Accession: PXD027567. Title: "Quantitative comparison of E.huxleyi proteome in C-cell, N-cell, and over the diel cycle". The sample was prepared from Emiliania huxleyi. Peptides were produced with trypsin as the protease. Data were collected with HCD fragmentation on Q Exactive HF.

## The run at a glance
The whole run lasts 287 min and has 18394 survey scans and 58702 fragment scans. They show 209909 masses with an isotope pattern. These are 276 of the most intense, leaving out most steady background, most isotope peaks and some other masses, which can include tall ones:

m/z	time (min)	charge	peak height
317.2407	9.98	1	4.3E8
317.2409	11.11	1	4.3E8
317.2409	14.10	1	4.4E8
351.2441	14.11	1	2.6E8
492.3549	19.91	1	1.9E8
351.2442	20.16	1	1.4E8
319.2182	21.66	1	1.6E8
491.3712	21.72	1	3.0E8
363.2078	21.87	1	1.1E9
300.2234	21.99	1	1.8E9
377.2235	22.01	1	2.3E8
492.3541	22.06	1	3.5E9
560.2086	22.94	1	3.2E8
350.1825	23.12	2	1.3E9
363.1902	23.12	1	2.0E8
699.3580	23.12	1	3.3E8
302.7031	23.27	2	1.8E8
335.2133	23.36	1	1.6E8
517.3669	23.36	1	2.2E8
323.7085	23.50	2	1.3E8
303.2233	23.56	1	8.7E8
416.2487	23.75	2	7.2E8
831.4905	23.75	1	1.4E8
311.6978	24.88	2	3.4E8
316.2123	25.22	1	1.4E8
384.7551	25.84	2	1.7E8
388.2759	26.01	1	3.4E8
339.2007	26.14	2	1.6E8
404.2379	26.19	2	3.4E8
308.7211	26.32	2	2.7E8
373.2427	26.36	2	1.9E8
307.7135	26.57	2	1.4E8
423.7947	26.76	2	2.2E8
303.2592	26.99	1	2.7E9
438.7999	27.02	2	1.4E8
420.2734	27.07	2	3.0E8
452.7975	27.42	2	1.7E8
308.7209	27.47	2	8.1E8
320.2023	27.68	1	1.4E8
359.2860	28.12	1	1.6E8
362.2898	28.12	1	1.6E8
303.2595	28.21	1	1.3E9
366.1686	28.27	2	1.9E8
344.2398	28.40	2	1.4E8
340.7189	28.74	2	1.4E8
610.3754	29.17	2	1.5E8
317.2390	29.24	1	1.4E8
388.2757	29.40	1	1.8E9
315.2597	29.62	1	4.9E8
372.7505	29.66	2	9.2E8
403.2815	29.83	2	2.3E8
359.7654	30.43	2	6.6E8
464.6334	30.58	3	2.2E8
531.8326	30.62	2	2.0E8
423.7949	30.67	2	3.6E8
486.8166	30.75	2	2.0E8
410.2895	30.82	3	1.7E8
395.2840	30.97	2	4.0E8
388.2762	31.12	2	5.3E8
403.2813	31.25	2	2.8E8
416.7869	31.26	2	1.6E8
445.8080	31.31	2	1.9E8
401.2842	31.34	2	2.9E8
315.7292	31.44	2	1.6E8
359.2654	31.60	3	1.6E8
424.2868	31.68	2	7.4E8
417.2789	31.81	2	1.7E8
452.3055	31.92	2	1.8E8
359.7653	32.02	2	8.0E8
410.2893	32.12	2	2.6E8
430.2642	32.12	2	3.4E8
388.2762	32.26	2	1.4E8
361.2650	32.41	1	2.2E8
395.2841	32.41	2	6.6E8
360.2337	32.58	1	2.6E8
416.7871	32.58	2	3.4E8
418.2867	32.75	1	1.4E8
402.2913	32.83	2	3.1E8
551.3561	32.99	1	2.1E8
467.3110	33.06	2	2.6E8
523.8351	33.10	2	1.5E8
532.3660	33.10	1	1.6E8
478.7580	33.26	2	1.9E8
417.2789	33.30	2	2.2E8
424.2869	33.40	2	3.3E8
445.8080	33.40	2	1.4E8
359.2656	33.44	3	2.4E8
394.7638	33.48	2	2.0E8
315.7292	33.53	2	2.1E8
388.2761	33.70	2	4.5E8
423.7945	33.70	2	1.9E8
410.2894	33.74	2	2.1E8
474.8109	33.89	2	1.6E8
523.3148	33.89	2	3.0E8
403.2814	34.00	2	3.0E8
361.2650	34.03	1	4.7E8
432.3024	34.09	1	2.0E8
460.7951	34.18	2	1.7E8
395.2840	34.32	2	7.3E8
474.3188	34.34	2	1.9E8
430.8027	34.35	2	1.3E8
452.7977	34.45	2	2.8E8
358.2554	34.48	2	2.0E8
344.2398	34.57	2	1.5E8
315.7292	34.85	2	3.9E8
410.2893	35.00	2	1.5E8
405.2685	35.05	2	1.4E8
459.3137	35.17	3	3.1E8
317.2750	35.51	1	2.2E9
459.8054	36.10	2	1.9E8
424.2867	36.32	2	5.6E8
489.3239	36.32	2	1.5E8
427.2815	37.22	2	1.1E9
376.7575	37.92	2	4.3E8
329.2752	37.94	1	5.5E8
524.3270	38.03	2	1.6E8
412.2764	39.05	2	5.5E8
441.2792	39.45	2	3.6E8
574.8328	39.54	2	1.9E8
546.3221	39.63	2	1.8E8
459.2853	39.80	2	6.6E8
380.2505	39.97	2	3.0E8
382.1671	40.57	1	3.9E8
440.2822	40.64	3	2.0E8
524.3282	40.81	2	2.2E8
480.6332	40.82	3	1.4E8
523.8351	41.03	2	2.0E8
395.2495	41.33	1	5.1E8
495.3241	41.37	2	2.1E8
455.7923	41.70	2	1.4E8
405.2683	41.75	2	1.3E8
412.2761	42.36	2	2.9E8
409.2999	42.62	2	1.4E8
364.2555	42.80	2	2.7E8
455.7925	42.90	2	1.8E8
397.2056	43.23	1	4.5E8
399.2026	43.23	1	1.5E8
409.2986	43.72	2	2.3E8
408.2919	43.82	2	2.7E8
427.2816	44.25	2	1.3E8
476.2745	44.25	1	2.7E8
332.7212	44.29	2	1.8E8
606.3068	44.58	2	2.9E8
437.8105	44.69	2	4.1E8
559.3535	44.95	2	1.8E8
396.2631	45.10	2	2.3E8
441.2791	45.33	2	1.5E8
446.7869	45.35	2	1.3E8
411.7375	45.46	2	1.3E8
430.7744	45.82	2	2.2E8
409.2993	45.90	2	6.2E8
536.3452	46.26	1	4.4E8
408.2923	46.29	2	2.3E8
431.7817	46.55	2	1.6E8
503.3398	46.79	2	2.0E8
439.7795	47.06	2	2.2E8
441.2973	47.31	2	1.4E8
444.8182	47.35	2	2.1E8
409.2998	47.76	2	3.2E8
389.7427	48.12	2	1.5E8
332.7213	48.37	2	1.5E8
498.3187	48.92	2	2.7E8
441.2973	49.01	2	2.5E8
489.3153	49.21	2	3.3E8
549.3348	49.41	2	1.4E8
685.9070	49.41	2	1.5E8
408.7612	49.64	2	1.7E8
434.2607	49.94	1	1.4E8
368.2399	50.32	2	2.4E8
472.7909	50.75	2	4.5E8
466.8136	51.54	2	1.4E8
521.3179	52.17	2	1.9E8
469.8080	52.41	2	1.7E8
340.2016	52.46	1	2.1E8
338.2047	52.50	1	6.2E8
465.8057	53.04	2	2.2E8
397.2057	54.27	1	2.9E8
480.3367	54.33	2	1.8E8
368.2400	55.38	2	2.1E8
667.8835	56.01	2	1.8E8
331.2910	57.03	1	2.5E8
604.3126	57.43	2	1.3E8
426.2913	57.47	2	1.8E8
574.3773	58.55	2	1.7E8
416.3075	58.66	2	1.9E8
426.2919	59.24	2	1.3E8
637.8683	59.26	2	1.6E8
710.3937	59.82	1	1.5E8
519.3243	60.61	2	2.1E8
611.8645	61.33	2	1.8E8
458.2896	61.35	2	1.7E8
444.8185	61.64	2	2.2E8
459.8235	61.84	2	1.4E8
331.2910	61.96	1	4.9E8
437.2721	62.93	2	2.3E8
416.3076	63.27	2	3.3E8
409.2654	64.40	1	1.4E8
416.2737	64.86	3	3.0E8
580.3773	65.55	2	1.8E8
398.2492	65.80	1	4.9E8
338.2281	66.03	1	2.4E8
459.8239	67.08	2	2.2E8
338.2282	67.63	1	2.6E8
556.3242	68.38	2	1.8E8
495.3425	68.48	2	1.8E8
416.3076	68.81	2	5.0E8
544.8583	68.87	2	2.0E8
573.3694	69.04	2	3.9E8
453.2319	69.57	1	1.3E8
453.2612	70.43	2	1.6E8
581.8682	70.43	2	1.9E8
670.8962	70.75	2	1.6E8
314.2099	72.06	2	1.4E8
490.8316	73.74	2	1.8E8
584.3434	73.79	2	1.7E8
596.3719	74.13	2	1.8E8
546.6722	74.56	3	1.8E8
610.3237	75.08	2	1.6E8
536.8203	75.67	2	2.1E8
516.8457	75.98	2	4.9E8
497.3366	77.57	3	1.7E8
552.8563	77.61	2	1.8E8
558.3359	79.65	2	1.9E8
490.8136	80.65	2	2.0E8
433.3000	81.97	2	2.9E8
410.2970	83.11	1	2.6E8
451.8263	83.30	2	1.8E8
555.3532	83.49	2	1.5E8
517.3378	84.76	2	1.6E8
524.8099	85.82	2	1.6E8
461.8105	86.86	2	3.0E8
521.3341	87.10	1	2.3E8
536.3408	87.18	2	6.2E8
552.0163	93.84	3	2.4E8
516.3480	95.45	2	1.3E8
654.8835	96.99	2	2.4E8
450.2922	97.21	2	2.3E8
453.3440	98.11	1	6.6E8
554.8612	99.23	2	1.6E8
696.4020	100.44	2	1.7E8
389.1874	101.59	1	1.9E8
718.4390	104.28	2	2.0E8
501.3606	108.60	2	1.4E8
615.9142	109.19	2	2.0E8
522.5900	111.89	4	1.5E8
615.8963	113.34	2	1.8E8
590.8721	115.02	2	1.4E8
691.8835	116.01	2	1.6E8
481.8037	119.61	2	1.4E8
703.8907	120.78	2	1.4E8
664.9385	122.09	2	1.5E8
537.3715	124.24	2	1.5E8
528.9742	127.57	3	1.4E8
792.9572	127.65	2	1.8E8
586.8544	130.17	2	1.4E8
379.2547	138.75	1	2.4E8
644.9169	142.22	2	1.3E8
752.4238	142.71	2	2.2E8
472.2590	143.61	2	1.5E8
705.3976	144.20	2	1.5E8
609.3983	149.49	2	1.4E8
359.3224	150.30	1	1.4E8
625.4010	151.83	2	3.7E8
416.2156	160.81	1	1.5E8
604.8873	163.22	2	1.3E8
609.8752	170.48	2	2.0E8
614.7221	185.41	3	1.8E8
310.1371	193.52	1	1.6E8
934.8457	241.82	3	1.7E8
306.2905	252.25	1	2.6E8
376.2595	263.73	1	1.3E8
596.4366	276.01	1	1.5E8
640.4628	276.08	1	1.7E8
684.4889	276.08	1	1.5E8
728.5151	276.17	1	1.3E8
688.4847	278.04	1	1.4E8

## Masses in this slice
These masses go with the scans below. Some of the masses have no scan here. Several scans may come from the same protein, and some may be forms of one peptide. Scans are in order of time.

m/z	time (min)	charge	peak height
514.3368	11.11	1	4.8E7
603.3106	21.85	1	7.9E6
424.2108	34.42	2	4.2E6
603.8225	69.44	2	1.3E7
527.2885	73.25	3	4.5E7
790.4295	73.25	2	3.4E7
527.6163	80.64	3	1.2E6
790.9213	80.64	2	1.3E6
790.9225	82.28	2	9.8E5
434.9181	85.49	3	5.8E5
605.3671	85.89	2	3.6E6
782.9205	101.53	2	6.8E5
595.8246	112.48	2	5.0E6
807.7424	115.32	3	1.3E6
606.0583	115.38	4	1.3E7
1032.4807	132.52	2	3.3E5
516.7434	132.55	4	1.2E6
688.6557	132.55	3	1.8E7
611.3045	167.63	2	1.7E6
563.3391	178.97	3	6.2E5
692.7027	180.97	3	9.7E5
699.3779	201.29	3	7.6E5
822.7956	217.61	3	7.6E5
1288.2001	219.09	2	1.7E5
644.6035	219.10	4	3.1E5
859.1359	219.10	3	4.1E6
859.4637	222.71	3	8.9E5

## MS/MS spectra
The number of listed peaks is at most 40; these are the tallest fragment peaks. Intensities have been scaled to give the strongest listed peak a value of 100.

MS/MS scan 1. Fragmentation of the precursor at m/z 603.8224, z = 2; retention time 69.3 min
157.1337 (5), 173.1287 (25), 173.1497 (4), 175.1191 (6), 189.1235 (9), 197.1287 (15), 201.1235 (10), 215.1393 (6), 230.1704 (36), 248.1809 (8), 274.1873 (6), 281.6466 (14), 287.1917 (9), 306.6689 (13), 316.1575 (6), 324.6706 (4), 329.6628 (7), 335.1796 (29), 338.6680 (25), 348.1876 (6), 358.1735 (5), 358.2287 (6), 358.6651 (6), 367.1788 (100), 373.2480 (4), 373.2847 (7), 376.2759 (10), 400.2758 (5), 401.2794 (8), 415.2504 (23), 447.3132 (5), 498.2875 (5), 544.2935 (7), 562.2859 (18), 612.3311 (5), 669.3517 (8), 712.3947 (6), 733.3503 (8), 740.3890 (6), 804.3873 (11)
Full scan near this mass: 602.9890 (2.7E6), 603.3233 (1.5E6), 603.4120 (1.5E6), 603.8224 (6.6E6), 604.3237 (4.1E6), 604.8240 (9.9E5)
Interpreted peaks:
y_2 +VA: 189.1235
b_1 +[TMT6plex]-G: 287.1917
b_2 +A: 358.2287
b_3 +G: 415.2504
b_4 +M[Oxidation]: 562.2859
b_6 +NG: 733.3503
b_7 +A: 804.3873
b_4-CH4SO: 498.2875
b_5-CH4SO: 612.3311
b_6-CH4SO: 669.3517
b_7-CH4SO: 740.3890
cleaved tag: 230.1704
Leading candidate: [TMT6plex]-GAGM[Oxidation]NGALTVA (0.99)
From: Blue (type 1) copper domain-containing protein (EMIHUDRAFT_417113, R1B8S7)

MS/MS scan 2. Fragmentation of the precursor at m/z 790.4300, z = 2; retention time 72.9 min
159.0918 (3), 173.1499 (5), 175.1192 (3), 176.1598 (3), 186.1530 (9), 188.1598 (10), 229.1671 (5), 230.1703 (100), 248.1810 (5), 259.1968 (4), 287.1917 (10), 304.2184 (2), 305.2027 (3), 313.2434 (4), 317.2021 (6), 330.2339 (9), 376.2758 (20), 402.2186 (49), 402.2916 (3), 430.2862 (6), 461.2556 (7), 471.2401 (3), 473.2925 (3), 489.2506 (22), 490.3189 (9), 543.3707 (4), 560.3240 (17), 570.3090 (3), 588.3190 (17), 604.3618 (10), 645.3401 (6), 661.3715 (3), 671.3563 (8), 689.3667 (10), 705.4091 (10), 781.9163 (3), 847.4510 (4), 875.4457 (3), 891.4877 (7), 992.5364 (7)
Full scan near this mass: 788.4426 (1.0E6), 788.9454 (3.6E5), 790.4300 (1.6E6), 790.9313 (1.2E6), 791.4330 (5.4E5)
Interpreted peaks:
y_1 +K[TMT6plex]: 376.2758
y_2 +N: 490.3189
y_3 +N: 604.3618
y_4 +T: 705.4091
y_5 +W: 891.4877
y_6 +T: 992.5364
b_1 +[TMT6plex]-G: 287.1917
b_2 +D: 402.2186
b_3 +S: 489.2506
b_4 +V: 588.3190
b_5 +T: 689.3667
b_6 +W: 875.4457
y_2-NH3: 473.2925
b_3-H2O: 471.2401
b_4-H2O: 570.3090
b_5-H2O: 671.3563
a_1: 259.1968
a_3: 461.2556
a_4: 560.3240
a_5: 661.3715
a_6: 847.4510
p-NH3++: 781.9163
imm W: 159.0918
cleaved tag: 230.1703
Leading candidate: [TMT6plex]-GDSVTWTNNK[TMT6plex] (0.99)
From: Blue (type 1) copper domain-containing protein (EMIHUDRAFT_417113, R1B8S7)

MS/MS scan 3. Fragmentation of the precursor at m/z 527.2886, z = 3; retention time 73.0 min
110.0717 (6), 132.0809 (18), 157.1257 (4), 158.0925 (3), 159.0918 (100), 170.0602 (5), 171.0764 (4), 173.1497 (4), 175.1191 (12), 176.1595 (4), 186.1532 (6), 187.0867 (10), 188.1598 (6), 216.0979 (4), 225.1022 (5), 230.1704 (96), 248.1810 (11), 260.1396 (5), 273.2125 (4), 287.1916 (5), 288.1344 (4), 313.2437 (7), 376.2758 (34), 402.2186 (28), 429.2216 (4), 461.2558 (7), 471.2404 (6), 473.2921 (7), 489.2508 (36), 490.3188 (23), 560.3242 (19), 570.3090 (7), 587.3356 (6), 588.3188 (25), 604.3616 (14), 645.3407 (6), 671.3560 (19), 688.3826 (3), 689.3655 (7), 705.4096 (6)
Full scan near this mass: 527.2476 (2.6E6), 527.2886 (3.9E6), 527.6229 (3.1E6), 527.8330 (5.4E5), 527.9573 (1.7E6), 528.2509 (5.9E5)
The same neutral mass as scan 2, at another charge and at about the same time. Shared peaks include scan 2's b_2, b_3, b_4, b_5, y_1, y_2, y_3 and y_4.
Interpreted peaks:
y_1 +K[TMT6plex]: 376.2758
y_2 +N: 490.3188
y_3 +N: 604.3616
y_4 +T: 705.4096
b_1 +[TMT6plex]-G: 287.1916
b_2 +D: 402.2186
b_3 +S: 489.2508
b_4 +V: 588.3188
b_5 +T: 689.3655
y_2-NH3: 473.2921
y_3-NH3: 587.3356
y_4-NH3: 688.3826
b_3-H2O: 471.2404
b_4-H2O: 570.3090
b_5-H2O: 671.3560
a_3: 461.2558
a_4: 560.3242
internal TN: 216.0979
internal TW-CO: 260.1396
internal TW: 288.1344
imm W: 159.0918
cleaved tag: 230.1704
Leading candidate: [TMT6plex]-GDSVTWTNNK[TMT6plex] (0.99)
From: Blue (type 1) copper domain-containing protein (EMIHUDRAFT_417113, R1B8S7)

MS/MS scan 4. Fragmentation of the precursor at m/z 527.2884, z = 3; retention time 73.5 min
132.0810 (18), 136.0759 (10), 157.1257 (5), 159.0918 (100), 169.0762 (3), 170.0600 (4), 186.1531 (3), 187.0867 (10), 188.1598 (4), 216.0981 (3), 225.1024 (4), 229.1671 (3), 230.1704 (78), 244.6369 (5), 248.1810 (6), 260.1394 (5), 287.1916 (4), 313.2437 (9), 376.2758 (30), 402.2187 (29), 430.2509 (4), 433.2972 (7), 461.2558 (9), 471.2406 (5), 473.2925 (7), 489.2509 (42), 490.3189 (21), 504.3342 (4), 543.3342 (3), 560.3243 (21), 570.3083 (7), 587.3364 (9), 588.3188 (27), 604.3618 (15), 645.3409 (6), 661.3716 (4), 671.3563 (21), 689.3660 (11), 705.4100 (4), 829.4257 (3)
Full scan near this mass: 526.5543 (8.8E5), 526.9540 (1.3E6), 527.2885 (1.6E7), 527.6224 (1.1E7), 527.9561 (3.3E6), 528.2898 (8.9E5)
Same precursor as scan 3. The peaks in common include that scan's b_2, b_3, b_4, b_5, y_1, y_2, y_3 and y_4.
Interpreted peaks:
y_1 +K[TMT6plex]: 376.2758
y_2 +N: 490.3189
y_3 +N: 604.3618
y_4 +T: 705.4100
b_1 +[TMT6plex]-G: 287.1916
b_2 +D: 402.2187
b_3 +S: 489.2509
b_4 +V: 588.3188
b_5 +T: 689.3660
y_2-NH3: 473.2925
y_3-NH3: 587.3364
b_3-H2O: 471.2406
b_4-H2O: 570.3083
b_5-H2O: 671.3563
a_3: 461.2558
a_4: 560.3243
a_5: 661.3716
internal TN: 216.0981
imm W: 159.0918
cleaved tag: 230.1704
Leading candidate: [TMT6plex]-GDSVTWTNNK[TMT6plex] (0.99)
From: Blue (type 1) copper domain-containing protein (EMIHUDRAFT_417113, R1B8S7)

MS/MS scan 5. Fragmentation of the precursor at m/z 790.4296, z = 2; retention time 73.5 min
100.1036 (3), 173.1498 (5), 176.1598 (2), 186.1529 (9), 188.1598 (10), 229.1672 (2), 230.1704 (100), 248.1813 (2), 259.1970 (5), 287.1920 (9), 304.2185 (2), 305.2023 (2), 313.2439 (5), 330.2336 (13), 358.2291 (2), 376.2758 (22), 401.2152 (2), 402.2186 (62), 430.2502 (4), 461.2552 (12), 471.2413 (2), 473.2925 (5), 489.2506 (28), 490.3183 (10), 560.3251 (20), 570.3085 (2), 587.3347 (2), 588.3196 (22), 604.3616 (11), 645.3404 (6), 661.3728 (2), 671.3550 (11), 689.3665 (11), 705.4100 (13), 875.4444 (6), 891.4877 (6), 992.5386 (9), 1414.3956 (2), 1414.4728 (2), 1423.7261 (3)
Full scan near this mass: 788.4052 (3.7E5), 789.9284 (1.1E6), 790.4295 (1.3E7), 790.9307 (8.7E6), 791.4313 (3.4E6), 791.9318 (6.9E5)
Same neutral mass as scan 3, in a different charge state. The peaks in common include scan 3's b_2, b_3, b_4, b_5, y_1, y_2, y_3 and y_4.
Interpreted peaks:
y_1 +K[TMT6plex]: 376.2758
y_2 +N: 490.3183
y_3 +N: 604.3616
y_4 +T: 705.4100
y_5 +W: 891.4877
y_6 +T: 992.5386
b_1 +[TMT6plex]-G: 287.1920
b_2 +D: 402.2186
b_3 +S: 489.2506
b_4 +V: 588.3196
b_5 +T: 689.3665
b_6 +W: 875.4444
y_2-NH3: 473.2925
y_3-NH3: 587.3347
b_3-H2O: 471.2413
b_4-H2O: 570.3085
b_5-H2O: 671.3550
a_1: 259.1970
a_3: 461.2552
a_4: 560.3251
a_5: 661.3728
cleaved tag: 230.1704
Leading candidate: [TMT6plex]-GDSVTWTNNK[TMT6plex] (0.99)
From: Blue (type 1) copper domain-containing protein (EMIHUDRAFT_417113, R1B8S7)

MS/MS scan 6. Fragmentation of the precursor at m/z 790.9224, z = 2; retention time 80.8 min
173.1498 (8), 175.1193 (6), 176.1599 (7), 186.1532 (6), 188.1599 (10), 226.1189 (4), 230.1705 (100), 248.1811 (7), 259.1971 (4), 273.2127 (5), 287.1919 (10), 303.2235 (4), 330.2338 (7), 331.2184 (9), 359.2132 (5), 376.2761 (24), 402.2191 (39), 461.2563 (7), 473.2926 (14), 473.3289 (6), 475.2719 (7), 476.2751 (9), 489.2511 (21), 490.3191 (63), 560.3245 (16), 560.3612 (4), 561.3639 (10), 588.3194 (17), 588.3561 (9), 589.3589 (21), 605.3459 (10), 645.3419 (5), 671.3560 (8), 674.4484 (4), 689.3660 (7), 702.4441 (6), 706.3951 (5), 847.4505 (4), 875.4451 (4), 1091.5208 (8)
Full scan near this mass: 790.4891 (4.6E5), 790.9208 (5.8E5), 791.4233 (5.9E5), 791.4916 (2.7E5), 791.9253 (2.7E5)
Against scan 2, the neutral mass is about 0.98 Da heavier. Shared peaks include that scan's b_1, b_2, b_3, b_4, b_5, b_6, y_1 and y_2. Moved by the same mass: that scan's y_3 to 605.3459, y_4 to 706.3951.
Interpreted peaks:
y_1 +K[TMT6plex]: 376.2761
y_2 +N: 490.3191
y_3 +N[Deamidated]: 605.3459
y_4 +T: 706.3951
b_1 +[TMT6plex]-G: 287.1919
b_2 +D: 402.2191
b_3 +S: 489.2511
b_4 +V: 588.3194
b_5 +T: 689.3660
b_6 +W: 875.4451
b_8 +TN[Deamidated]: 1091.5208
y_2-NH3: 473.2926
b_5-H2O: 671.3560
a_1: 259.1971
a_3: 461.2563
a_4: 560.3245
a_6: 847.4505
cleaved tag: 230.1705
Leading candidate: [TMT6plex]-GDSVTWTN[Deamidated]NK[TMT6plex] (0.99)
From: Blue (type 1) copper domain-containing protein (EMIHUDRAFT_417113, R1B8S7)

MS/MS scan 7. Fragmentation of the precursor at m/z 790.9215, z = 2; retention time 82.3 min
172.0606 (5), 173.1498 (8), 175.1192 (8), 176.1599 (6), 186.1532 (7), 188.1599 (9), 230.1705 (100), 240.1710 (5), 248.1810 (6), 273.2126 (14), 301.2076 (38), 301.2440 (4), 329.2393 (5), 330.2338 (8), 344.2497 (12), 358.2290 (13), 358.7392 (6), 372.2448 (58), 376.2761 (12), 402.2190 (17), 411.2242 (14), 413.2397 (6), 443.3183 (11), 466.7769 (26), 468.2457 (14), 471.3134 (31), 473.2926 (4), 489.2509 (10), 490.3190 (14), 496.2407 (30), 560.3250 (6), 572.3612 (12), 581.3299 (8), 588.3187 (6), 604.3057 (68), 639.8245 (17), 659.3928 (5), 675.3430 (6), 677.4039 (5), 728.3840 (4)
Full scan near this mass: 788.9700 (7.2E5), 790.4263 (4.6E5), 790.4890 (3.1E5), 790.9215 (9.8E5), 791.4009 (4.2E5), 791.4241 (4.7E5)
The same precursor as scan 6. The peaks in common include that scan's b_2, b_3, b_4, y_1 and y_2.
Interpreted peaks:
y_1 +K[TMT6plex]: 376.2761
y_2 +N: 490.3190
b_2 +[TMT6plex]-GD: 402.2190
b_3 +S: 489.2509
b_4 +V: 588.3187
y_2-NH3: 473.2926
a_4: 560.3250
cleaved tag: 230.1705
Leading candidate: [TMT6plex]-GDSVTWTN[Deamidated]NK[TMT6plex] (0.75)
From: Blue (type 1) copper domain-containing protein (EMIHUDRAFT_417113, R1B8S7), if the peptide is right

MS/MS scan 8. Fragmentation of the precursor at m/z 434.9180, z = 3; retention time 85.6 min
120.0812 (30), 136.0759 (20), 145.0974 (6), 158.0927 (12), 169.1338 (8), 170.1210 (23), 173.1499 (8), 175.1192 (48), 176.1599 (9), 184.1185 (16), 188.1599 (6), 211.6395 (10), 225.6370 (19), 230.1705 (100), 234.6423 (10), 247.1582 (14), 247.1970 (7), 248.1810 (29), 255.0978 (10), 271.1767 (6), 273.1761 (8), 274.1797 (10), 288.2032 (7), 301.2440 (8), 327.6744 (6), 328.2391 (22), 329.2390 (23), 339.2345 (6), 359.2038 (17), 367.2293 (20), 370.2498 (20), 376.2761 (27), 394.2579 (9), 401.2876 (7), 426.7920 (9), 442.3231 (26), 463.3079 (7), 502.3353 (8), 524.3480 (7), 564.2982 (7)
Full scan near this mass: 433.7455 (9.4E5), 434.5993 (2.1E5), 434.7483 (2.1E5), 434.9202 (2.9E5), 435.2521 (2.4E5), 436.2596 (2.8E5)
Interpreted peaks:
y_1 +R: 175.1192
y_2 +L: 288.2032
y_3 +L: 401.2876
y_4 +T: 502.3353
b_1 +[TMT6plex]-H: 367.2293
b_1++: 184.1185
b_2++ +T: 234.6423
b_4++ +AD: 327.6744
y_1-NH3: 158.0927
y_2-NH3: 271.1767
b_2-H2O++: 225.6370
a_1: 339.2345
imm F: 120.0812
cleaved tag: 230.1705
Leading candidate: [TMT6plex]-HTADFTLLR (0.99)
From: Dipeptidyl-peptidase (EHUX00137_LOCUS29452, A0A7S3SZB2)

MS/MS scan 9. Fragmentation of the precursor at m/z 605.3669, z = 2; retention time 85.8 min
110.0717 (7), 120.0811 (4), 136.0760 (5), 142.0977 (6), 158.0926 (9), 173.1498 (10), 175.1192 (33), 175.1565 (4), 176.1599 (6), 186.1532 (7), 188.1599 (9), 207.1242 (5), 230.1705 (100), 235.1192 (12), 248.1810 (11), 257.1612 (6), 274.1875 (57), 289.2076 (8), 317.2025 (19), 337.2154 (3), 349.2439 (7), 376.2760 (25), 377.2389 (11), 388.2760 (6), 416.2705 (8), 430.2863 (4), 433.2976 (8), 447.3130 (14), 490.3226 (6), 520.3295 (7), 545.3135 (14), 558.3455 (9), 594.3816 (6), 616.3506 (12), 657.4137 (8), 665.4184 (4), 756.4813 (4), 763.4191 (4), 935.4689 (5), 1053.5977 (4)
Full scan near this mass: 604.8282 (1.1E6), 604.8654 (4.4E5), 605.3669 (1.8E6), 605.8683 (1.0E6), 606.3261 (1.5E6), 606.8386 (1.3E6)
Interpreted peaks:
y_1 +K[TMT6plex]: 376.2760
y_2 +A: 447.3130
y_3 +F: 594.3816
y_4 +A: 665.4184
b_1 +[TMT6plex]-S: 317.2025
b_2 +V: 416.2705
b_3 +E: 545.3135
b_4 +A: 616.3506
b_5 +F: 763.4191
y_2-NH3: 430.2863
a_1: 289.2076
a_2: 388.2760
imm F: 120.0811
cleaved tag: 230.1705
Leading candidate: [TMT6plex]-SVEAFAK[TMT6plex] (0.99)
From: Palmitoyl-protein thioesterase 1 (EHUX00137_LOCUS20224, A0A7S3WEX1)

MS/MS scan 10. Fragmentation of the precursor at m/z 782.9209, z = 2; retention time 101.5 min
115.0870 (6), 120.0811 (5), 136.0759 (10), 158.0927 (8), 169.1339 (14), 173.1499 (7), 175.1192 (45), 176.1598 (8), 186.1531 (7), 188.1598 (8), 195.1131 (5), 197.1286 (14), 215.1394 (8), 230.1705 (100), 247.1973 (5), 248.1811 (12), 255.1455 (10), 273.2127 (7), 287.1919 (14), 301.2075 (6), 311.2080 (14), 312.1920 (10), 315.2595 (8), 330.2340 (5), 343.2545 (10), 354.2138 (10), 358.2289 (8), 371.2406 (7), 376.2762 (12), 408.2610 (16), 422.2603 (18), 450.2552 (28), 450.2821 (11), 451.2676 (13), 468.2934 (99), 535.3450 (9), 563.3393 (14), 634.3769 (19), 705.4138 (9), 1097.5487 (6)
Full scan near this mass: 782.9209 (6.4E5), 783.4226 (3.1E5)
Interpreted peaks:
y_1 +R: 175.1192
y_3 +PV: 371.2406
y_4 +P: 468.2934
b_1 +[TMT6plex]-G: 287.1919
b_2 +Y: 450.2552
b_3 +I: 563.3393
b_4 +A: 634.3769
b_5 +A: 705.4138
b_8 +YND: 1097.5487
y_1-NH3: 158.0927
y_3-NH3: 354.2138
y_4-H2O: 450.2821
y_4-NH3: 451.2676
a_2: 422.2603
a_3: 535.3450
internal PV-CO: 169.1339
internal PP: 195.1131
internal PV: 197.1286
imm Y: 136.0759
cleaved tag: 230.1705
Leading candidate: [TMT6plex]-GYIAAYNDPPVR (0.99)
From: Palmitoyl-protein thioesterase 1 (EHUX00137_LOCUS20224, A0A7S3WEX1)

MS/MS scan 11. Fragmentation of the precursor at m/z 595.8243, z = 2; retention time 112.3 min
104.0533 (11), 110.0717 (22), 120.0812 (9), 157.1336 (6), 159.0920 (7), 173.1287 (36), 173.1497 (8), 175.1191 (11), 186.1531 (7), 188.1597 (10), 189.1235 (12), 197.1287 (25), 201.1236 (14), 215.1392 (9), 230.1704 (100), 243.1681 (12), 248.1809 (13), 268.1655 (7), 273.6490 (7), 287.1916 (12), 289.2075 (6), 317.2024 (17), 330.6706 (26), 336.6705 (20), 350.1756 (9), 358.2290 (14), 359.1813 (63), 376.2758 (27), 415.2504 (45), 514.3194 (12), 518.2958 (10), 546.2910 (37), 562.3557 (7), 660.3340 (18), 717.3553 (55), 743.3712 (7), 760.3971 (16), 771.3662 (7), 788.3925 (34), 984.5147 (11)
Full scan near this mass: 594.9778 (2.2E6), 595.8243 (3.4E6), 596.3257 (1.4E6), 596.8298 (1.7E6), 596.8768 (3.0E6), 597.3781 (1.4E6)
Against scan 1, this peptide measures about 16.00 Da lighter. Shared peaks include that scan's b_1, b_2, b_3 and y_2. Moved by the same mass: that scan's b_4 to 546.2910, b_6 to 717.3553, b_7 to 788.3925.
Interpreted peaks:
y_2 +VA: 189.1235
b_1 +[TMT6plex]-G: 287.1916
b_2 +A: 358.2290
b_3 +G: 415.2504
b_4 +M: 546.2910
b_5 +N: 660.3340
b_6 +G: 717.3553
b_7 +A: 788.3925
b_7-NH3: 771.3662
b_9-H2O: 984.5147
a_4: 518.2958
a_7: 760.3971
imm M: 104.0533
cleaved tag: 230.1704
Leading candidate: [TMT6plex]-GAGMNGALTVA (0.99)
From: Blue (type 1) copper domain-containing protein (EMIHUDRAFT_417113, R1B8S7)

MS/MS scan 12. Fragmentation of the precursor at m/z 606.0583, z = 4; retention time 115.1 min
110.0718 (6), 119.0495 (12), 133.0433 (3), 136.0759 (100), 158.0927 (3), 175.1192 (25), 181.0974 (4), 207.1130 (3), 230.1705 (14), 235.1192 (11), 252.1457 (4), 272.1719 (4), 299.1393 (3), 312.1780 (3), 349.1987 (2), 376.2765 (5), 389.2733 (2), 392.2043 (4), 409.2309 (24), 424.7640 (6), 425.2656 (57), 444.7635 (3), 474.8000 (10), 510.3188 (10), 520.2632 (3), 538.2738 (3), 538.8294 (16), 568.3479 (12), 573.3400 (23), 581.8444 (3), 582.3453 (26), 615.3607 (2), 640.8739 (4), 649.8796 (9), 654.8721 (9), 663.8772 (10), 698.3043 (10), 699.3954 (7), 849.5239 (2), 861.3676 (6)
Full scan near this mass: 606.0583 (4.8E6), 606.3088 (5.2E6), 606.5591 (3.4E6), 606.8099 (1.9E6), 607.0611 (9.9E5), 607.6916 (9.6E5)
Interpreted peaks:
y_1 +R: 175.1192
y_2 +H: 312.1780
y_3 +P: 409.2309
y_4 +E: 538.2738
y_5 +C[Carbamidomethyl]: 698.3043
y_6 +Y: 861.3676
b_3 +[TMT6plex]-K[TMT6plex]FD: 849.5239
b_3++: 425.2656
b_4++ +V: 474.8000
b_5++ +A: 510.3188
b_6++ +G: 538.8294
b_7++ +S: 582.3453
b_8++ +Y: 663.8772
b_9++ +A: 699.3954
y_1-NH3: 158.0927
y_3-NH3: 392.2043
y_4-H2O: 520.2632
b_7-H2O++: 573.3400
b_8-H2O++: 654.8721
internal PH: 235.1192
imm H: 110.0718
imm C(cam): 133.0433
imm Y: 136.0759
cleaved tag: 230.1705
Leading candidate: [TMT6plex]-K[TMT6plex]FDVAGSYAYYC[Carbamidomethyl]EPHR (0.99)
From: Blue (type 1) copper domain-containing protein (EMIHUDRAFT_417113, R1B8S7)

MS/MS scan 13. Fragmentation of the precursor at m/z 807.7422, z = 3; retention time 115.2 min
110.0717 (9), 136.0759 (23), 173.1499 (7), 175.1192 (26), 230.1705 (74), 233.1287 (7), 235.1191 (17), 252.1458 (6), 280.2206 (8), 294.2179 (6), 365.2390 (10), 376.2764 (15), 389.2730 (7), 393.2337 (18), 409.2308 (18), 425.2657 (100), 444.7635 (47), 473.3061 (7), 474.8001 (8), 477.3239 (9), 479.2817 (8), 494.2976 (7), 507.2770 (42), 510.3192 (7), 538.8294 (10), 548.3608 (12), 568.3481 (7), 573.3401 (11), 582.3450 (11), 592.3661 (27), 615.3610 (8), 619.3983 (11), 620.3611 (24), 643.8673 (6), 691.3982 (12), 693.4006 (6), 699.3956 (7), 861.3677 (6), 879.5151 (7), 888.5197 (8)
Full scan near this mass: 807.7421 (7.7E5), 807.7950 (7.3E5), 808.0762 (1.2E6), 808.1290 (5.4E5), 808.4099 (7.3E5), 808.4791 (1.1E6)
The same neutral mass as scan 12, in a different charge state and at about the same time. Recurring here: that scan's b_4++, b_5++, b_6++, b_7++, b_9++, y_1, y_3 and y_6.
Interpreted peaks:
y_1 +R: 175.1192
y_3 +PH: 409.2308
y_6 +YC[Carbamidomethyl]E: 861.3677
b_1++ +[TMT6plex]-K[TMT6plex]: 294.2179
b_3++ +FD: 425.2657
b_4++ +V: 474.8001
b_5++ +A: 510.3192
b_6++ +G: 538.8294
b_7++ +S: 582.3450
b_9++ +YA: 699.3956
b_7-H2O++: 573.3401
imm H: 110.0717
imm Y: 136.0759
cleaved tag: 230.1705
Leading candidate: [TMT6plex]-K[TMT6plex]FDVAGSYAYYC[Carbamidomethyl]EPHR (0.99)
From: Blue (type 1) copper domain-containing protein (EMIHUDRAFT_417113, R1B8S7)
Another precursor seems to contribute: [TMT6plex]-K[TMT6plex]EGDVLEPTNPYAATK[TMT6plex], 3+, precursor 807.46. Ions: y_1 376.2764, y_2 477.3239, y_3 548.3608, y_4 619.3983, y_6 879.5151, b_4 888.5197

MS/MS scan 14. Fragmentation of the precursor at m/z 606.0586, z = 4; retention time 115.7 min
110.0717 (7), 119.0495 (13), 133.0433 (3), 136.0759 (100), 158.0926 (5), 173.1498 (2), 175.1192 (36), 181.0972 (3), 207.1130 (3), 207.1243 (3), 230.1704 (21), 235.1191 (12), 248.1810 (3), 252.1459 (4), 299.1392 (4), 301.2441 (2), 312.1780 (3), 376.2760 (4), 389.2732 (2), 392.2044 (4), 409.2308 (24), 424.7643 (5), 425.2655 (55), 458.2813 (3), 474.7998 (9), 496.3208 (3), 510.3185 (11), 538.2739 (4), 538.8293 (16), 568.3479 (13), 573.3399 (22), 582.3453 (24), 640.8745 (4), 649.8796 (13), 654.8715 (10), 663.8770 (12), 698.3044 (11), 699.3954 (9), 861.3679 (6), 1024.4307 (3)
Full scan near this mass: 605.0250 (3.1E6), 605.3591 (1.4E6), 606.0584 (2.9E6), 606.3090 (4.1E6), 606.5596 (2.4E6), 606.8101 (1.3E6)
The same neutral mass as scan 13, in a different charge state and at about the same time. Recurring here: that scan's b_4++, b_5++, b_6++, b_7++, b_9++, y_1, y_3 and y_6.
Interpreted peaks:
y_1 +R: 175.1192
y_2 +H: 312.1780
y_3 +P: 409.2308
y_4 +E: 538.2739
y_5 +C[Carbamidomethyl]: 698.3044
y_6 +Y: 861.3679
y_7 +Y: 1024.4307
b_3++ +[TMT6plex]-K[TMT6plex]FD: 425.2655
b_4++ +V: 474.7998
b_5++ +A: 510.3185
b_6++ +G: 538.8293
b_7++ +S: 582.3453
b_8++ +Y: 663.8770
b_9++ +A: 699.3954
y_1-NH3: 158.0926
y_3-NH3: 392.2044
b_7-H2O++: 573.3399
b_8-H2O++: 654.8715
internal PH-CO: 207.1243
internal PH: 235.1191
imm H: 110.0717
imm C(cam): 133.0433
imm Y: 136.0759
cleaved tag: 230.1704
Leading candidate: [TMT6plex]-K[TMT6plex]FDVAGSYAYYC[Carbamidomethyl]EPHR (0.99)
From: Blue (type 1) copper domain-containing protein (EMIHUDRAFT_417113, R1B8S7)

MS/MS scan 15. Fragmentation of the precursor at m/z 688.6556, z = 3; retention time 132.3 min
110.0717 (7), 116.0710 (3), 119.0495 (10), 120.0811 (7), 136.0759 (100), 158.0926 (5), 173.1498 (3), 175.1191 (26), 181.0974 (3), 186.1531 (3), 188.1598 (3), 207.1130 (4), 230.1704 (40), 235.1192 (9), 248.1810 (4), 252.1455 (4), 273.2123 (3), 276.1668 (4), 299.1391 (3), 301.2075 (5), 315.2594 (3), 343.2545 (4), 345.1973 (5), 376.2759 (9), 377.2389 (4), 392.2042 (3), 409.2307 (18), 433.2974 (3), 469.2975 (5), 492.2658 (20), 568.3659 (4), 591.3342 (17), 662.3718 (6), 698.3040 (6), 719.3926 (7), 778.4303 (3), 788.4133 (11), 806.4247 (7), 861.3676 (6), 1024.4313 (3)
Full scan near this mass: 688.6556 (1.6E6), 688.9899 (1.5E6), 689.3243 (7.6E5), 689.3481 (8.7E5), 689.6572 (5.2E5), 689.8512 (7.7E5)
Compared with scan 12, this peptide measures about 357.26 Da lighter. Recurring here: that scan's y_1, y_3, y_5 and y_6. Moved by the same mass: scan 12's b_3 to 492.2658 (b_2 here).
Interpreted peaks:
y_1 +R: 175.1191
y_3 +PH: 409.2307
y_5 +C[Carbamidomethyl]E: 698.3040
y_6 +Y: 861.3676
y_7 +Y: 1024.4313
b_1 +[TMT6plex]-F: 377.2389
b_2 +D: 492.2658
b_3 +V: 591.3342
b_4 +A: 662.3718
b_5 +G: 719.3926
b_6 +S: 806.4247
y_1-NH3: 158.0926
y_3-NH3: 392.2042
b_6-H2O: 788.4133
a_6: 778.4303
internal PH: 235.1192
imm H: 110.0717
imm F: 120.0811
imm Y: 136.0759
cleaved tag: 230.1704
Leading candidate: [TMT6plex]-FDVAGSYAYYC[Carbamidomethyl]EPHR (0.99)
From: Blue (type 1) copper domain-containing protein (EMIHUDRAFT_417113, R1B8S7)

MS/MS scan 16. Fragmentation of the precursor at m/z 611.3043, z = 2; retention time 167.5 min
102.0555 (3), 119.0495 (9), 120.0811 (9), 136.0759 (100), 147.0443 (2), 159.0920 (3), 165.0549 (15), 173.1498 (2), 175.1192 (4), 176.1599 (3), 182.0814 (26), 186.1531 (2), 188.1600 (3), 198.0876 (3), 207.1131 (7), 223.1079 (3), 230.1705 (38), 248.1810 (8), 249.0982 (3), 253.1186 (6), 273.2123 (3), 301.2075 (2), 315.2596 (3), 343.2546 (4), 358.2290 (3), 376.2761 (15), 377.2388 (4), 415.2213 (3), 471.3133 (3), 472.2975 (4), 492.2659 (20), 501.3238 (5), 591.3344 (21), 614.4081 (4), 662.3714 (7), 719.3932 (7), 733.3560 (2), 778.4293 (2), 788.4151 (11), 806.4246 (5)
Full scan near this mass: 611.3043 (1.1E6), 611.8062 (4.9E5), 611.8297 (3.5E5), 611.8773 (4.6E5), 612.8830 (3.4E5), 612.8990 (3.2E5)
Against scan 15, the neutral mass is about 842.35 Da lighter. Recurring here: that scan's b_1, b_2, b_3, b_4, b_5 and b_6. Shifted by that mass: scan 15's y_7 to 182.0814 (y_1 here).
Interpreted peaks:
y_1 +Y: 182.0814
y_2 +A: 253.1186
b_1 +[TMT6plex]-F: 377.2388
b_2 +D: 492.2659
b_3 +V: 591.3344
b_4 +A: 662.3714
b_5 +G: 719.3932
b_6 +S: 806.4246
b_6-H2O: 788.4151
a_6: 778.4293
imm F: 120.0811
imm Y: 136.0759
cleaved tag: 230.1705
Leading candidate: [TMT6plex]-FDVAGSYAY (0.99)
From: Blue (type 1) copper domain-containing protein (EMIHUDRAFT_417113, R1B8S7)

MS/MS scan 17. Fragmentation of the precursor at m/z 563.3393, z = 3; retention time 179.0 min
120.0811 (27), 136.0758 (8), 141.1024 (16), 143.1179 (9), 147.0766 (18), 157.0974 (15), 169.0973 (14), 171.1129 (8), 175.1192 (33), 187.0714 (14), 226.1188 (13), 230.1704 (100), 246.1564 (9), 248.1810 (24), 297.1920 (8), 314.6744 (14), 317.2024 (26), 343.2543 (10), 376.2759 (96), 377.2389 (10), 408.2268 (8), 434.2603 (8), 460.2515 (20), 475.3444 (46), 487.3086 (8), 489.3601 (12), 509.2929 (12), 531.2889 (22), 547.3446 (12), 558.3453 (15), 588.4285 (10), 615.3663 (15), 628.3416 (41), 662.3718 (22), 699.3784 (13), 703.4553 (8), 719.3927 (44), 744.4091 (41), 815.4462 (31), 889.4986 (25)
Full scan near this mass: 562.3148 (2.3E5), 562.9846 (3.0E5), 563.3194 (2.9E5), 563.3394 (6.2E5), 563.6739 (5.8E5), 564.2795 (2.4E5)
Interpreted peaks:
y_1 +K[TMT6plex]: 376.2759
y_2 +V: 475.3444
y_3 +L: 588.4285
y_4 +D: 703.4553
b_1 +[TMT6plex]-L: 343.2543
b_3 +SG: 487.3086
b_4 +A: 558.3453
b_5 +G: 615.3663
b_6 +E: 744.4091
b_7 +A: 815.4462
cleaved tag: 230.1704
Leading candidate: [TMT6plex]-LSGAGEAVADLVK[TMT6plex] (0.99)
From: Dipeptidyl-peptidase (EHUX00137_LOCUS29452, A0A7S3SZB2)

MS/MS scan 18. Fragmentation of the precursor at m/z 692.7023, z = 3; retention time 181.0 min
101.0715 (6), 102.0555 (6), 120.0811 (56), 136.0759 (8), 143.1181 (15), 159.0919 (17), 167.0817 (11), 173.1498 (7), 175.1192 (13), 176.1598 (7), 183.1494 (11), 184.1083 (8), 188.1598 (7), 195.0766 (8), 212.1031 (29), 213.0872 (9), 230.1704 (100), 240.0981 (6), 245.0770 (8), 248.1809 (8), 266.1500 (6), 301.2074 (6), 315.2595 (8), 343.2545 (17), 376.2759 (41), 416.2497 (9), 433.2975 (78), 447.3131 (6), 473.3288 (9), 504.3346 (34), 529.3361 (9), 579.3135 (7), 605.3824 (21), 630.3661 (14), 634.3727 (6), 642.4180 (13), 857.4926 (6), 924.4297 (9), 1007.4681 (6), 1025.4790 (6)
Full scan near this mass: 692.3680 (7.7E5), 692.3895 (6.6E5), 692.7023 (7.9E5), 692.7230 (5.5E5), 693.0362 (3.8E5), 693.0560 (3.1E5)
Interpreted peaks:
y_1 +K[TMT6plex]: 376.2759
y_2 +G: 433.2975
y_3 +A: 504.3346
y_4 +T: 605.3824
b_1 +[TMT6plex]-W: 416.2497
b_2 +Y: 579.3135
b_5 +TED: 924.4297
b_6 +T: 1025.4790
b_6-H2O: 1007.4681
internal ED: 245.0770
imm Q: 101.0715
imm E: 102.0555
imm F: 120.0811
imm Y: 136.0759
imm W: 159.0919
cleaved tag: 230.1704
Leading candidate: [TMT6plex]-WYTEDTFGLQTAGK[TMT6plex] isolated at M+1 (0.99)
From: Palmitoyl-protein thioesterase 1 (EHUX00137_LOCUS20224, A0A7S3WEX1)

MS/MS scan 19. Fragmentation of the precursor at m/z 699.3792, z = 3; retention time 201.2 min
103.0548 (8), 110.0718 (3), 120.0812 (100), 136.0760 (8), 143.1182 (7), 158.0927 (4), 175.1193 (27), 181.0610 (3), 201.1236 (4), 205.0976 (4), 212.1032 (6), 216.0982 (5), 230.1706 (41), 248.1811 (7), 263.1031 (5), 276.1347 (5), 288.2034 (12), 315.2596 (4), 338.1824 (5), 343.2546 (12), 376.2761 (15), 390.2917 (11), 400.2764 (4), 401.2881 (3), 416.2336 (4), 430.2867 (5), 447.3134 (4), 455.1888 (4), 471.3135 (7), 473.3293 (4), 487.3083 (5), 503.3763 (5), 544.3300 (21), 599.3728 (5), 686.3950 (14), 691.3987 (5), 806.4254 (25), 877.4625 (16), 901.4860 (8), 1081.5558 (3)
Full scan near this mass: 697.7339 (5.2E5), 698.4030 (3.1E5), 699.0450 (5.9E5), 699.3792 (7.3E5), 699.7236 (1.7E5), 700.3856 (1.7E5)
Interpreted peaks:
y_1 +R: 175.1193
y_2 +I: 288.2034
y_3 +I: 401.2881
y_6 +GNN: 686.3950
y_8 +SQ: 901.4860
b_1 +[TMT6plex]-L: 343.2546
b_2 +S: 430.2867
b_3 +G: 487.3083
b_4 +G: 544.3300
b_5 +F: 691.3987
b_6 +D: 806.4254
b_7 +A: 877.4625
b_9 +FG: 1081.5558
y_1-NH3: 158.0927
a_1: 315.2596
internal LS: 201.1236
internal GF: 205.0976
internal SQ: 216.0982
internal FD: 263.1031
internal AFG: 276.1347
imm F: 120.0812
cleaved tag: 230.1706
Leading candidate: [TMT6plex]-LSGGFDAFGLSQGNNIIR isolated at M+1 (0.99)
From: Palmitoyl-protein thioesterase 1 (EHUX00137_LOCUS20224, A0A7S3WEX1)

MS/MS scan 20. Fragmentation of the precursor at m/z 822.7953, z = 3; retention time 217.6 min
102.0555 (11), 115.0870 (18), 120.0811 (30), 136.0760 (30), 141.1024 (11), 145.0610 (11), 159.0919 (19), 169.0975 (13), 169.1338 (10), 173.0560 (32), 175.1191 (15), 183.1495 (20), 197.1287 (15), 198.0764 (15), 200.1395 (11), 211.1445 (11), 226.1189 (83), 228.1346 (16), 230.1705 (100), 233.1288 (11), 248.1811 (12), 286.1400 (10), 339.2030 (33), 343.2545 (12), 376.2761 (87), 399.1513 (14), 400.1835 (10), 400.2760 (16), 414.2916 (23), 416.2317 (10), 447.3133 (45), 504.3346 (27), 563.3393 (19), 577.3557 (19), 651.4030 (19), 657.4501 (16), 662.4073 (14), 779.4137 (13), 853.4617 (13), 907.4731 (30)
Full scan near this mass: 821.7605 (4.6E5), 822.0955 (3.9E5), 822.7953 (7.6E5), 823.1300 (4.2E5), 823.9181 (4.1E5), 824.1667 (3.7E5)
Interpreted peaks:
y_1 +K[TMT6plex]: 376.2761
y_2 +A: 447.3133
y_3 +G: 504.3346
y_4 +F: 651.4030
y_6 +SD: 853.4617
b_1 +[TMT6plex]-L: 343.2545
b_2 +A: 414.2916
b_3 +Y: 577.3557
b_5 +SD: 779.4137
b_6 +Q: 907.4731
internal PQL: 339.2030
imm F: 120.0811
imm Y: 136.0760
cleaved tag: 230.1705
Leading candidate: [TMT6plex]-LAYSDQVAVPQLVSDFGAK[TMT6plex] (0.99)
From: Dipeptidyl-peptidase (EHUX00137_LOCUS29452, A0A7S3SZB2)

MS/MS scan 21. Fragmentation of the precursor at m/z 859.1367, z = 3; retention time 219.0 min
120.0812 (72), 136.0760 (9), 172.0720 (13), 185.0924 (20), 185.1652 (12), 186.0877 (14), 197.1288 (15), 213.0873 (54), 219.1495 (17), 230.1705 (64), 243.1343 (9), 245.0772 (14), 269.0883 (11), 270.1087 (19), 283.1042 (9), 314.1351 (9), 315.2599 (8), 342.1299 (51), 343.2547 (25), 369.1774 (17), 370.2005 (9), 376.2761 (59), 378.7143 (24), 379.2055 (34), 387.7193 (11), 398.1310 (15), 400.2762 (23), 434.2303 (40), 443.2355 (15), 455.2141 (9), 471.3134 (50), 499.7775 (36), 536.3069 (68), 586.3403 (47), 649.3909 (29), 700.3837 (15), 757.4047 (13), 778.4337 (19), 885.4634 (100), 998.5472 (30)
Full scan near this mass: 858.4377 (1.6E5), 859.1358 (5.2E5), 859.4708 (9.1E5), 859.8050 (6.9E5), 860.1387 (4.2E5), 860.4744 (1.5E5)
Interpreted peaks:
y_1 +K[TMT6plex]: 376.2761
y_2 +C[Carbamidomethyl]: 536.3069
y_3 +I: 649.3909
y_4 +E: 778.4337
b_1 +[TMT6plex]-L: 343.2547
b_2 +G: 400.2762
b_3 +A: 471.3134
b_4 +D: 586.3403
b_5 +N: 700.3837
b_6 +G: 757.4047
b_7 +Q: 885.4634
b_8 +L: 998.5472
a_1: 315.2599
internal NG: 172.0720
internal PD-CO: 185.0924
internal GQ: 186.0877
internal VP: 197.1288
internal PD: 213.0873
internal EI: 243.1343
internal DE: 245.0772
internal PDE: 342.1299
internal PDEI: 455.2141
imm F: 120.0812
cleaved tag: 230.1705
Leading candidate: [TMT6plex]-LGADNGQLVFVPDEIEIC[Carbamidomethyl]K[TMT6plex] (0.99)
From: Blue (type 1) copper domain-containing protein (EMIHUDRAFT_417113, R1B8S7)

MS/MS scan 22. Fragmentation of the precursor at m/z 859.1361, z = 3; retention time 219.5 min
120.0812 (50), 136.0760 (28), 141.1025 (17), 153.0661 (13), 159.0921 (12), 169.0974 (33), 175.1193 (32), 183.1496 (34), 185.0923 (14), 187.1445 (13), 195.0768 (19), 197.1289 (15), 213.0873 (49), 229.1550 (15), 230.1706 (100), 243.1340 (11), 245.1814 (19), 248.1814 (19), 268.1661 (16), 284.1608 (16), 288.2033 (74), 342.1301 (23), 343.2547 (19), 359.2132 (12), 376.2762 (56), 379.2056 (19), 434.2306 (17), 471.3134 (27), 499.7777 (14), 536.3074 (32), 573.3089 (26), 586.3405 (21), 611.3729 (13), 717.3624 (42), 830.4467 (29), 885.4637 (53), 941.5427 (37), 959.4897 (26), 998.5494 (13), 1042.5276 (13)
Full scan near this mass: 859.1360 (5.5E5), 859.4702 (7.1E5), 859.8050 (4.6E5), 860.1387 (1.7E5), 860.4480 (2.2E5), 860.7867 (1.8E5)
The same precursor as scan 21. The peaks in common include that scan's b_1, b_3, b_4, b_7, b_8, y_1 and y_2.
Interpreted peaks:
y_1 +K[TMT6plex]: 376.2762
y_2 +C[Carbamidomethyl]: 536.3074
b_1 +[TMT6plex]-L: 343.2547
b_3 +GA: 471.3134
b_4 +D: 586.3405
b_7 +NGQ: 885.4637
b_8 +L: 998.5494
internal PDE: 342.1301
imm F: 120.0812
cleaved tag: 230.1706
Leading candidate: [TMT6plex]-LGADNGQLVFVPDEIEIC[Carbamidomethyl]K[TMT6plex] (0.90)
From: Blue (type 1) copper domain-containing protein (EMIHUDRAFT_417113, R1B8S7)

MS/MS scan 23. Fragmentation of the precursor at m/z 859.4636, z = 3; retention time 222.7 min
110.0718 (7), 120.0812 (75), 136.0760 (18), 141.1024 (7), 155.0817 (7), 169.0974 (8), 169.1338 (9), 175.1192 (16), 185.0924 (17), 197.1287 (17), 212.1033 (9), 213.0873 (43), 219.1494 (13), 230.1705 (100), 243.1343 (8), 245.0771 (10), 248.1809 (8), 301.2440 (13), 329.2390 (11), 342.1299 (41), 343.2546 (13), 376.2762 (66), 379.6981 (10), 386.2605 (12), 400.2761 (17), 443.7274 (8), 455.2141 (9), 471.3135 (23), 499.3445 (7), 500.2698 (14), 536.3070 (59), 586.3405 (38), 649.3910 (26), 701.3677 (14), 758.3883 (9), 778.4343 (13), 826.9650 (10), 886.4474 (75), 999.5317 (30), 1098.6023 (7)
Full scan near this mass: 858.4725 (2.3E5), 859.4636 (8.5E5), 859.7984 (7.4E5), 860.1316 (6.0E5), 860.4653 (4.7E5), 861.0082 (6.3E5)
Against scan 21, the neutral mass is about 0.98 Da heavier. Recurring here: that scan's b_1, b_2, b_3, b_4, y_1, y_2, y_3 and y_4. Shifted by that mass: that scan's b_5 to 701.3677, b_6 to 758.3883, b_7 to 886.4474, b_8 to 999.5317.
Interpreted peaks:
y_1 +K[TMT6plex]: 376.2762
y_2 +C[Carbamidomethyl]: 536.3070
y_3 +I: 649.3910
y_4 +E: 778.4343
b_1 +[TMT6plex]-L: 343.2546
b_2 +G: 400.2761
b_3 +A: 471.3135
b_4 +D: 586.3405
b_5 +N[Deamidated]: 701.3677
b_6 +G: 758.3883
b_7 +Q: 886.4474
b_8 +L: 999.5317
b_9 +V: 1098.6023
internal VP-CO: 169.1338
internal PD-CO: 185.0924
internal VP: 197.1287
internal PD: 213.0873
internal EI: 243.1343
internal DE: 245.0771
internal PDE: 342.1299
internal PDEI: 455.2141
imm F: 120.0812
cleaved tag: 230.1705
Leading candidate: [TMT6plex]-LGADN[Deamidated]GQLVFVPDEIEIC[Carbamidomethyl]K[TMT6plex] (0.99)
From: Blue (type 1) copper domain-containing protein (EMIHUDRAFT_417113, R1B8S7)

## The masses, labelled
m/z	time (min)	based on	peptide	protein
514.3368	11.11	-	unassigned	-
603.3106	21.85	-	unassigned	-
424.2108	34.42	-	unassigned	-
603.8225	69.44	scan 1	[TMT6plex]-GAGM[Oxidation]NGALTVA	Blue (type 1) copper domain-containing protein (R1B8S7)
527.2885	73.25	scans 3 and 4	[TMT6plex]-GDSVTWTNNK[TMT6plex]	Blue (type 1) copper domain-containing protein (R1B8S7)
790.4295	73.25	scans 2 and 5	[TMT6plex]-GDSVTWTNNK[TMT6plex]	Blue (type 1) copper domain-containing protein (R1B8S7)
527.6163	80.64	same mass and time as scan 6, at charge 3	[TMT6plex]-GDSVTWTN[Deamidated]NK[TMT6plex]	Blue (type 1) copper domain-containing protein (R1B8S7)
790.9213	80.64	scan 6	[TMT6plex]-GDSVTWTN[Deamidated]NK[TMT6plex]	Blue (type 1) copper domain-containing protein (R1B8S7)
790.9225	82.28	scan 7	[TMT6plex]-GDSVTWTN[Deamidated]NK[TMT6plex] (uncertain)	Blue (type 1) copper domain-containing protein (R1B8S7), if the peptide is right
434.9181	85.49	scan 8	[TMT6plex]-HTADFTLLR	Dipeptidyl-peptidase (A0A7S3SZB2)
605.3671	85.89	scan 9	[TMT6plex]-SVEAFAK[TMT6plex]	Palmitoyl-protein thioesterase 1 (A0A7S3WEX1)
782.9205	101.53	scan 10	[TMT6plex]-GYIAAYNDPPVR	Palmitoyl-protein thioesterase 1 (A0A7S3WEX1)
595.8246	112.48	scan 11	[TMT6plex]-GAGMNGALTVA	Blue (type 1) copper domain-containing protein (R1B8S7)
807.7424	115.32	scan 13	[TMT6plex]-K[TMT6plex]FDVAGSYAYYC[Carbamidomethyl]EPHR	Blue (type 1) copper domain-containing protein (R1B8S7)
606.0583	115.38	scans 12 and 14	[TMT6plex]-K[TMT6plex]FDVAGSYAYYC[Carbamidomethyl]EPHR	Blue (type 1) copper domain-containing protein (R1B8S7)
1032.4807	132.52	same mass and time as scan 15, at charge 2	[TMT6plex]-FDVAGSYAYYC[Carbamidomethyl]EPHR	Blue (type 1) copper domain-containing protein (R1B8S7)
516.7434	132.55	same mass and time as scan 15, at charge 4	[TMT6plex]-FDVAGSYAYYC[Carbamidomethyl]EPHR	Blue (type 1) copper domain-containing protein (R1B8S7)
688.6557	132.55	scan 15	[TMT6plex]-FDVAGSYAYYC[Carbamidomethyl]EPHR	Blue (type 1) copper domain-containing protein (R1B8S7)
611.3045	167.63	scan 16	[TMT6plex]-FDVAGSYAY	Blue (type 1) copper domain-containing protein (R1B8S7)
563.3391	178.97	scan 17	[TMT6plex]-LSGAGEAVADLVK[TMT6plex]	Dipeptidyl-peptidase (A0A7S3SZB2)
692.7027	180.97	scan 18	[TMT6plex]-WYTEDTFGLQTAGK[TMT6plex] isolated at M+1	Palmitoyl-protein thioesterase 1 (A0A7S3WEX1)
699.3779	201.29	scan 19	[TMT6plex]-LSGGFDAFGLSQGNNIIR isolated at M+1	Palmitoyl-protein thioesterase 1 (A0A7S3WEX1)
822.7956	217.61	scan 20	[TMT6plex]-LAYSDQVAVPQLVSDFGAK[TMT6plex]	Dipeptidyl-peptidase (A0A7S3SZB2)
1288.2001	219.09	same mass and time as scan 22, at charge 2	[TMT6plex]-LGADNGQLVFVPDEIEIC[Carbamidomethyl]K[TMT6plex]	Blue (type 1) copper domain-containing protein (R1B8S7)
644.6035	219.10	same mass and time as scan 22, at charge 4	[TMT6plex]-LGADNGQLVFVPDEIEIC[Carbamidomethyl]K[TMT6plex]	Blue (type 1) copper domain-containing protein (R1B8S7)
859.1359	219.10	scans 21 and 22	[TMT6plex]-LGADNGQLVFVPDEIEIC[Carbamidomethyl]K[TMT6plex]	Blue (type 1) copper domain-containing protein (R1B8S7)
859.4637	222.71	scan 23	[TMT6plex]-LGADN[Deamidated]GQLVFVPDEIEIC[Carbamidomethyl]K[TMT6plex]	Blue (type 1) copper domain-containing protein (R1B8S7)

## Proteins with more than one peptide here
- Scans 1, 2, 3, 4, 5, 6, 11, 12, 13, 14, 15, 16, 21, 22 and 23: 6 peptides of Blue (type 1) copper domain-containing protein (EMIHUDRAFT_417113, R1B8S7). These scans cover residues 4-32 and 51-77 of its 77 residues. Scan 7 may belong here too.
- Scans 8, 17 and 20: 3 peptides of Dipeptidyl-peptidase (EHUX00137_LOCUS29452, A0A7S3SZB2). These scans cover residues 234-242, 298-316 and 641-653 of its 756 residues.
- Scans 9, 10, 18 and 19: 4 peptides of Palmitoyl-protein thioesterase 1 (EHUX00137_LOCUS20224, A0A7S3WEX1). These scans cover residues 140-146, 154-183 and 320-333 of its 363 residues.